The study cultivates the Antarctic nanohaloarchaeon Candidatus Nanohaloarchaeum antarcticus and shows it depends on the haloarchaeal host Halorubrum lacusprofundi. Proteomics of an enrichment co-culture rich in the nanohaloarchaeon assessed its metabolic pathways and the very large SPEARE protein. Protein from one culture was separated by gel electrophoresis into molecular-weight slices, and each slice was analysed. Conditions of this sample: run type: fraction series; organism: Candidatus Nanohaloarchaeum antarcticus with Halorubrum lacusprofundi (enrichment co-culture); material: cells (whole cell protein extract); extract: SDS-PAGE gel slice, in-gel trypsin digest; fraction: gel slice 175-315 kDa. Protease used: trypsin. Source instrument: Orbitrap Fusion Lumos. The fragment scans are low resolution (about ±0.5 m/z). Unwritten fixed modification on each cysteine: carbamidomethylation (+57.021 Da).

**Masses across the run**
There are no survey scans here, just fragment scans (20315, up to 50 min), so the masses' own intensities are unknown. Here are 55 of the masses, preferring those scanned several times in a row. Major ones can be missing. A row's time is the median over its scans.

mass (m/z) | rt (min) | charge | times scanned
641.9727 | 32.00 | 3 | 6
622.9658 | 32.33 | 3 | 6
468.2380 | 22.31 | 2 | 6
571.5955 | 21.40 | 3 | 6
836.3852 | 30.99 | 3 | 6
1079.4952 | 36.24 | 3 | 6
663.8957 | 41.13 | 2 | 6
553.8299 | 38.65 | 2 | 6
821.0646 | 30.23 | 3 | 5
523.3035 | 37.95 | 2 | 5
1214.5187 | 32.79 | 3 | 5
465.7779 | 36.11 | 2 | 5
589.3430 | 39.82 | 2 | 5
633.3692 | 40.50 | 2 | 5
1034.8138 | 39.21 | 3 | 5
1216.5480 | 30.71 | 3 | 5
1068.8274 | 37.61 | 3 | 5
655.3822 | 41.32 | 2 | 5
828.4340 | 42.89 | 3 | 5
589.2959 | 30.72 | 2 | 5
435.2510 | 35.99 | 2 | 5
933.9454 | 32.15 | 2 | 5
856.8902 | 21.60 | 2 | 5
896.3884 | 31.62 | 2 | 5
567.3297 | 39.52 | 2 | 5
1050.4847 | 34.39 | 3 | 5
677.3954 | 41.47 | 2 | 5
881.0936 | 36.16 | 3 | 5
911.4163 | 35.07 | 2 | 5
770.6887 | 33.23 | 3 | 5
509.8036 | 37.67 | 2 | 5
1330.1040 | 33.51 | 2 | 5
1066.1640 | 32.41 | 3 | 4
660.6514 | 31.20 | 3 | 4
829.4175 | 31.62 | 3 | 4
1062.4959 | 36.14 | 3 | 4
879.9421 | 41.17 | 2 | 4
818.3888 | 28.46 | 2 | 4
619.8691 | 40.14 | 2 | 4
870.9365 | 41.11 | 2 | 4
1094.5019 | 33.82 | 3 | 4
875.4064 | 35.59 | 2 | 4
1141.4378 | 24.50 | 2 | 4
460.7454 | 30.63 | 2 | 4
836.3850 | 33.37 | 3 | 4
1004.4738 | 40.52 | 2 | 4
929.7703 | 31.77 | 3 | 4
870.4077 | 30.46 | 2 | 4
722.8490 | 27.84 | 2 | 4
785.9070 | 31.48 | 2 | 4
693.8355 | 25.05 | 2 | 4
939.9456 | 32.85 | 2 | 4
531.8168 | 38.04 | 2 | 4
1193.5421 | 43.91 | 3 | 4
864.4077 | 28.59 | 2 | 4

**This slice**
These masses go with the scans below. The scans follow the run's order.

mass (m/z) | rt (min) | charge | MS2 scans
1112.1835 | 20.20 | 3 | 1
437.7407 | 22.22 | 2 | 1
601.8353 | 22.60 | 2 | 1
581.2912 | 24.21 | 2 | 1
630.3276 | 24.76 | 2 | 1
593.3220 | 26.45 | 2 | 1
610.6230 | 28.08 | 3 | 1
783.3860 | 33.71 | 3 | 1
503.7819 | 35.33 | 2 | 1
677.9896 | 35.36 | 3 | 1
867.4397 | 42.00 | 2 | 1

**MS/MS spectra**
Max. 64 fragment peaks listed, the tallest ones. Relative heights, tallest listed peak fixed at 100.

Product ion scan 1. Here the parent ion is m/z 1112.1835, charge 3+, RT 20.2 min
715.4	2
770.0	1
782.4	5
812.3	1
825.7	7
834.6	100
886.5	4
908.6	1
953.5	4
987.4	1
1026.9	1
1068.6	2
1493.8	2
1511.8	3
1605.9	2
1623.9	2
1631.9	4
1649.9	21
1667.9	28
Best candidate: HSTLLCHQQIHSKPNTHKCSECGQSFGR (prob. 60%)
Peak assignments: 834.6 (b14²⁺ or y14²⁺), 1667.9 (b14), 1649.9 (b14-H2O)

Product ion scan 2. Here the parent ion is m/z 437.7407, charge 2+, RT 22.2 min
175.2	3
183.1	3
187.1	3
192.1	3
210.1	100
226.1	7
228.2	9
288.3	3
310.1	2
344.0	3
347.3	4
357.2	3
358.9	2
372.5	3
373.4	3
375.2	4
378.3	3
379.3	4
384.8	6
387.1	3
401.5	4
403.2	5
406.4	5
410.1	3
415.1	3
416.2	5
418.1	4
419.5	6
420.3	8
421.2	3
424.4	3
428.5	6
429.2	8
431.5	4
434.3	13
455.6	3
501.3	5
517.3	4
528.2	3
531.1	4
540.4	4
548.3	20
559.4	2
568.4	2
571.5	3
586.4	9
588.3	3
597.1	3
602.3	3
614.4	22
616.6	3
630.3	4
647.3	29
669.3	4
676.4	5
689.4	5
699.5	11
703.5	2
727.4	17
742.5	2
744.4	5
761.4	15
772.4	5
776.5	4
Best candidate: LNVNSATR (prob. 95%)
Peak assignments: 210.1 (b2-H2O), 647.3 (y6), 548.3 (y5), 761.4 (y7), 434.3 (y4), 228.2 (b2), 744.4 (y7-NH3), 630.3 (y6-NH3), 347.3 (y3), 175.2 (y1), 310.1 (b3-NH3)

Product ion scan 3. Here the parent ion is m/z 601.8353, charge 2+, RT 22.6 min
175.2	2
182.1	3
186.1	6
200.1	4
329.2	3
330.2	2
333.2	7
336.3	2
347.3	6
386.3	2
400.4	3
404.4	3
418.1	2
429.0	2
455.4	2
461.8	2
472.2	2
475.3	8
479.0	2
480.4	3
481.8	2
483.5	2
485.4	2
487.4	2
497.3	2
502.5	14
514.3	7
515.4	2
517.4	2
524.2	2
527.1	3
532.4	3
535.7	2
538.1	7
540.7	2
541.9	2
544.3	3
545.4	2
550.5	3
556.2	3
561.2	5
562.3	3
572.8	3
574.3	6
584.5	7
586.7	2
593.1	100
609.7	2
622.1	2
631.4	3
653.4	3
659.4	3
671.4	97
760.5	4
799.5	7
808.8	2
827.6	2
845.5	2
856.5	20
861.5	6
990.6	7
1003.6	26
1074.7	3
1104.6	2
Best candidate: QAFGKPVGTAAR (prob. 99%)
Peak assignments: 593.1 (precursor-H2O²⁺), 671.4 (y7), 1003.6 (y10), 856.5 (y9), 502.5 (y10²⁺), 475.3 (y5), 799.5 (y8), 514.3 (b5-H2O), 347.3 (b3), 574.3 (y6), 200.1 (b2), 653.4 (y7-H2O), 329.2 (b3-H2O), 404.4 (b4), 532.4 (b5), 1074.7 (y11), 182.1 (b2-H2O), 515.4 (b5-H2O isotope), 175.2 (y1)

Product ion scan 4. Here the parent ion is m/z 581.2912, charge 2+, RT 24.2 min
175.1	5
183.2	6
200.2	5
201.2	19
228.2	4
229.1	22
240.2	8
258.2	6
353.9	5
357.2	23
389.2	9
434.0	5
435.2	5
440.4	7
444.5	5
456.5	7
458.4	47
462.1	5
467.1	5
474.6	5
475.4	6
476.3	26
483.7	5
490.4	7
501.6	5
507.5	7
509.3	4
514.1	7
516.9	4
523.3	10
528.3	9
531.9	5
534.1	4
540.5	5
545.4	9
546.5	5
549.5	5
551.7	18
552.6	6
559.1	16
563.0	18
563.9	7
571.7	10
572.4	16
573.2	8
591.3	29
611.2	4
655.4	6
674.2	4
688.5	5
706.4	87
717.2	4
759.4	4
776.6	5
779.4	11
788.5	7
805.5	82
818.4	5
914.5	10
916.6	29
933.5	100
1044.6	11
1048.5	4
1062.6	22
Best candidate: VEQVDDSTLR (prob. 99%)
Peak assignments: 933.5 (y8), 706.4 (y6), 805.5 (y7), 458.4 (y8-H2O²⁺), 916.6 (y8-NH3), 591.3 (y5), 476.3 (y4), 357.2 (b3), 229.1 (b2), 1062.6 (y9), 201.2 (a2), 572.4 (precursor-H2O²⁺), 1044.6 (y9-H2O), 389.2 (y3), 531.9 (y9²⁺), 175.1 (y1), 688.5 (y6-H2O)

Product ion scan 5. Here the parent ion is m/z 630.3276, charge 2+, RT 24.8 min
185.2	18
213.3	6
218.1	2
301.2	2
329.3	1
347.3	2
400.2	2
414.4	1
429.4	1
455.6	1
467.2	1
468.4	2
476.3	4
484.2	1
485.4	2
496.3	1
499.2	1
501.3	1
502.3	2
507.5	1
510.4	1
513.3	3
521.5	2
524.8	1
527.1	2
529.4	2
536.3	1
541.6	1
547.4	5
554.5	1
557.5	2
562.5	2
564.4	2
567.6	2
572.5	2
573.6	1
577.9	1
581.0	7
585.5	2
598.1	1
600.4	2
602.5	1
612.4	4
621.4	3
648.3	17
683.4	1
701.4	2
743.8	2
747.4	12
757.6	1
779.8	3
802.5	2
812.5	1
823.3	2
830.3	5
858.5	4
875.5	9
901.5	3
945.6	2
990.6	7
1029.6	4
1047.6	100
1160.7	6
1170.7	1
Best candidate: VIGDQVTAEEAK (prob. 99%)
Peak assignments: 1047.6 (y10), 185.2 (a2), 648.3 (y6), 747.4 (y7), 875.5 (y8), 581.0 (y11²⁺), 990.6 (y9), 213.3 (b2), 1160.7 (y11), 547.4 (y5), 476.3 (y4), 858.5 (y8-NH3), 1029.6 (y10-H2O), 612.4 (b6), 513.3 (b5), 621.4 (precursor-H2O²⁺), 347.3 (y3), 529.4 (y5-H2O)

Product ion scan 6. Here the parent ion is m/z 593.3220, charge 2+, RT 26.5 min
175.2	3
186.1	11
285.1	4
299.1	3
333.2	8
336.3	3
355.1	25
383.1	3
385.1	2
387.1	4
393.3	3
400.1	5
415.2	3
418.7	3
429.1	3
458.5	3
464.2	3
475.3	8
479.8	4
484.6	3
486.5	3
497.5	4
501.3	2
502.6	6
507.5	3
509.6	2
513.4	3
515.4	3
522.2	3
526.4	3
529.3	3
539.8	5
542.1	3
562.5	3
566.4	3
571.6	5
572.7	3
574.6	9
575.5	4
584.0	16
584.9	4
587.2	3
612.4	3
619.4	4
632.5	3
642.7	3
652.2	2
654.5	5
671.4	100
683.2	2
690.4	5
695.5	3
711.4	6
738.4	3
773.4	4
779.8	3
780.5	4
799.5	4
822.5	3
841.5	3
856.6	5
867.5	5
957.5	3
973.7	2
Compared with scan 3, the neutral mass is about 17.03 Da lighter. Shared peaks include that scan's y1, y5, y6, y7, y8 and y9. Shifted by that mass: that scan's b4 to 387.1, b5 to 515.4.
Best candidate: [Gln->pyro-Glu]-QAFGKPVGTAAR (prob. 99%)
Peak assignments: 671.4 (y7), 584.0 (precursor-H2O²⁺), 574.6 (y6), 475.3 (y5), 711.4 (b7), 856.6 (y9), 575.5 (y6 isotope), 387.1 (b4), 799.5 (y8), 515.4 (b5), 175.2 (y1), 612.4 (b6), 841.5 (a9)

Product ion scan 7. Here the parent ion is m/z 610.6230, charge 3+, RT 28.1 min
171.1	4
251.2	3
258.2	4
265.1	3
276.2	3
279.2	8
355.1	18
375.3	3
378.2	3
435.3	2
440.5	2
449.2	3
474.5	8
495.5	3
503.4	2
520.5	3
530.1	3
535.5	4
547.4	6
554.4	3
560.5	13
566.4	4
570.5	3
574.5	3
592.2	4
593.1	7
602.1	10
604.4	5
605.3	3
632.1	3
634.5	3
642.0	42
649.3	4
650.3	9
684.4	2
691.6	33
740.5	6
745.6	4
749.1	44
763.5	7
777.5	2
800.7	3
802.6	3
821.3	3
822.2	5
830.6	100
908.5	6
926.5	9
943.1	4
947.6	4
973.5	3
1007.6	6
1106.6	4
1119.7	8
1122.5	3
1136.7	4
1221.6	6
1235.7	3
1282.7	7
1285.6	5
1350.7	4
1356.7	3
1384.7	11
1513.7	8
Best candidate: GIYDVYGDDRETAVEK (prob. 99%)
Peak assignments: 830.6 (y14²⁺), 749.1 (y13²⁺), 642.0 (y11²⁺), 691.6 (y12²⁺), 355.1 (y9³⁺), 560.5 (y10²⁺), 1384.7 (b12), 474.5 (y8²⁺), 1119.7 (y10), 1282.7 (y11), 547.4 (y5), 171.1 (b2), 1136.7 (b10-H2O), 947.6 (y8), 258.2 (y2-H2O), 276.2 (y2), 449.2 (b4), 375.3 (y3)

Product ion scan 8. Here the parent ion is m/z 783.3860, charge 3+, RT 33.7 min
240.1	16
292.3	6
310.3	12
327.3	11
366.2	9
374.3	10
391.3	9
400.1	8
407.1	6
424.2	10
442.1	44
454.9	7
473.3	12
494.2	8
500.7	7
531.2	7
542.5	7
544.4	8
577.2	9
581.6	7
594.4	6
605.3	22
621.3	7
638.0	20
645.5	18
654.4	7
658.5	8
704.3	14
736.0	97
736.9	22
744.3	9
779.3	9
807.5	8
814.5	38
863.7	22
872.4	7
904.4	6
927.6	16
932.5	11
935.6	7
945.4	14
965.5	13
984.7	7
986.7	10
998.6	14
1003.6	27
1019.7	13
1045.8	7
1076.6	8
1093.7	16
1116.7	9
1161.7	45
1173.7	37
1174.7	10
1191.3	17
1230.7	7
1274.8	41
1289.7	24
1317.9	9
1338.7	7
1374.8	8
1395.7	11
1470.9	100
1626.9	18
Best candidate: EQSDYVGVPVTGPFKAEAYKY (prob. 99%)
Peak assignments: 1470.9 (y13), 736.0 (y13²⁺), 1274.8 (y11), 1173.7 (y10), 863.7 (y16²⁺), 605.3 (b5-H2O), 638.0 (y11²⁺), 1626.9 (y15), 945.4 (y17²⁺), 1019.7 (y8), 310.3 (y2), 473.3 (y3), 327.3 (b3-H2O), 1174.7 (y10 isotope), 779.3 (b7), 1116.7 (y9), 744.3 (y6), 544.4 (y4), 292.3 (y2-H2O)

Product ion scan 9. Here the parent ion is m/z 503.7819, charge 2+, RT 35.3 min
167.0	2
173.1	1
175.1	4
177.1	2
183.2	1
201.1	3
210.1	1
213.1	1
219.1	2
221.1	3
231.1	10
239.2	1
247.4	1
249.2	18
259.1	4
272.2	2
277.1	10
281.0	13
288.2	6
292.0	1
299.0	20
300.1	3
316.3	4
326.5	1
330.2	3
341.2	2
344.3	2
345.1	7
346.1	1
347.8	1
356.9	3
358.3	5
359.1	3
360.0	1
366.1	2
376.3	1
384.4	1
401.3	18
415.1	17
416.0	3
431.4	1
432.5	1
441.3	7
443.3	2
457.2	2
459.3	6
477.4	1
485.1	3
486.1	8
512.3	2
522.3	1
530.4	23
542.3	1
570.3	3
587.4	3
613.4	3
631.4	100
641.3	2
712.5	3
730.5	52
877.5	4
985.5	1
Best candidate: EFVTELLR (prob. 99%)
Peak assignments: 631.4 (y5), 730.5 (y6), 530.4 (y4), 401.3 (y3), 249.2 (a2), 277.1 (b2), 459.3 (b4-H2O), 288.2 (y2), 358.3 (b3-H2O), 175.1 (y1), 259.1 (b2-H2O), 316.3 (y5²⁺), 877.5 (y7), 613.4 (y5-H2O), 712.5 (y6-H2O)

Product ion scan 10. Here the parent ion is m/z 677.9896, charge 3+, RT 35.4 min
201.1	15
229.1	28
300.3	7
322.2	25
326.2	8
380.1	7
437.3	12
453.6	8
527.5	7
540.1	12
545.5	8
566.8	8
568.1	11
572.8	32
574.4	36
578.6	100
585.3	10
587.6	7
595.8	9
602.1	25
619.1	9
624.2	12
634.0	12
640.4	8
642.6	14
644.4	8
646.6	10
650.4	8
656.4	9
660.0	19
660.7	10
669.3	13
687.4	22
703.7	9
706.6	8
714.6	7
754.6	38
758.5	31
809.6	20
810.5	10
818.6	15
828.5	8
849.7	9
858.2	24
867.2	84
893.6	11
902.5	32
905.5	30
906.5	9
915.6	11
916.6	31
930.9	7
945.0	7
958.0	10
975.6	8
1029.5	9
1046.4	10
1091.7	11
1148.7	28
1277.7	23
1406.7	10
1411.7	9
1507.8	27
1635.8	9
Best candidate: VEAPQTEEGWFALHDFR (prob. 99%)
Peak assignments: 578.6 (y14³⁺), 867.2 (y14²⁺), 754.6 (y12²⁺), 574.4 (y4), 902.5 (y15²⁺), 758.5 (y6), 905.5 (y7), 229.1 (b2), 1148.7 (y9), 1507.8 (y12), 322.2 (y2), 602.1 (y15³⁺), 858.2 (y14-H2O²⁺), 1277.7 (y10), 687.4 (y5), 809.6 (y13-H2O²⁺), 201.1 (a2), 818.6 (y13²⁺), 669.3 (y5-H2O), 437.3 (y3), 893.6 (y15-H2O²⁺), 1091.7 (y8), 1406.7 (y11), 958.0 (y16-H2O²⁺), 906.5 (y7 isotope), 1635.8 (y13), 453.6 (y7²⁺), 300.3 (b3), 380.1 (y6²⁺)

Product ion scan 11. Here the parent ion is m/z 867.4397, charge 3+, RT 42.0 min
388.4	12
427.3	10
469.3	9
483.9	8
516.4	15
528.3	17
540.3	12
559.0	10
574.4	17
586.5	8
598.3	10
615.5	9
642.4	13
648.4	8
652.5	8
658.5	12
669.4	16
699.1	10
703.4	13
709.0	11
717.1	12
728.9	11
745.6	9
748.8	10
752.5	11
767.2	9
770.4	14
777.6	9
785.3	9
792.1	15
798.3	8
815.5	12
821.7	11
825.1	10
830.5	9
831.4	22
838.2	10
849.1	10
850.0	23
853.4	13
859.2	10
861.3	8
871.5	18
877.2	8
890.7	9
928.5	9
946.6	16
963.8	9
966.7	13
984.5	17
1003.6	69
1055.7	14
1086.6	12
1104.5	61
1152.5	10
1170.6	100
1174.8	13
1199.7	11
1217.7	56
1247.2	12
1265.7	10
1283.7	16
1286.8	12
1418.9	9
Best candidate: APEEIETTLADLVLTGDQEGEIQK with an M+1 precursor (prob. 99%)
Peak assignments: 1170.6 (b11), 1003.6 (y9), 1104.5 (y10), 1217.7 (y11), 831.4 (y7), 871.5 (b8), 574.4 (y5), 984.5 (b9), 669.4 (b6), 946.6 (y8), 1283.7 (b12), 1055.7 (b10), 770.4 (b7), 853.4 (b8-H2O), 642.4 (b12²⁺), 703.4 (y6), 1086.6 (y10-H2O), 540.3 (b5), 388.4 (y3), 1199.7 (y11-H2O), 427.3 (b4), 928.5 (y8-H2O), 861.3 (precursor-H2O³⁺)

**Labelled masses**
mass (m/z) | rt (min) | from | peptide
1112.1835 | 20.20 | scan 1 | HSTLLCHQQIHSKPNTHKCSECGQSFGR (uncertain)
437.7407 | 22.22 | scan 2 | LNVNSATR
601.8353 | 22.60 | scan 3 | QAFGKPVGTAAR
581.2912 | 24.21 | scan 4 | VEQVDDSTLR
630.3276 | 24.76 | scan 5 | VIGDQVTAEEAK
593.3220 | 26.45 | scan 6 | [Gln->pyro-Glu]-QAFGKPVGTAAR
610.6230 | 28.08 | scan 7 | GIYDVYGDDRETAVEK
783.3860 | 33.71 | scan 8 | EQSDYVGVPVTGPFKAEAYKY
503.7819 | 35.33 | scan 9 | EFVTELLR
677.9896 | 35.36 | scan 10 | VEAPQTEEGWFALHDFR
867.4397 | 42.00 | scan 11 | APEEIETTLADLVLTGDQEGEIQK with an M+1 precursor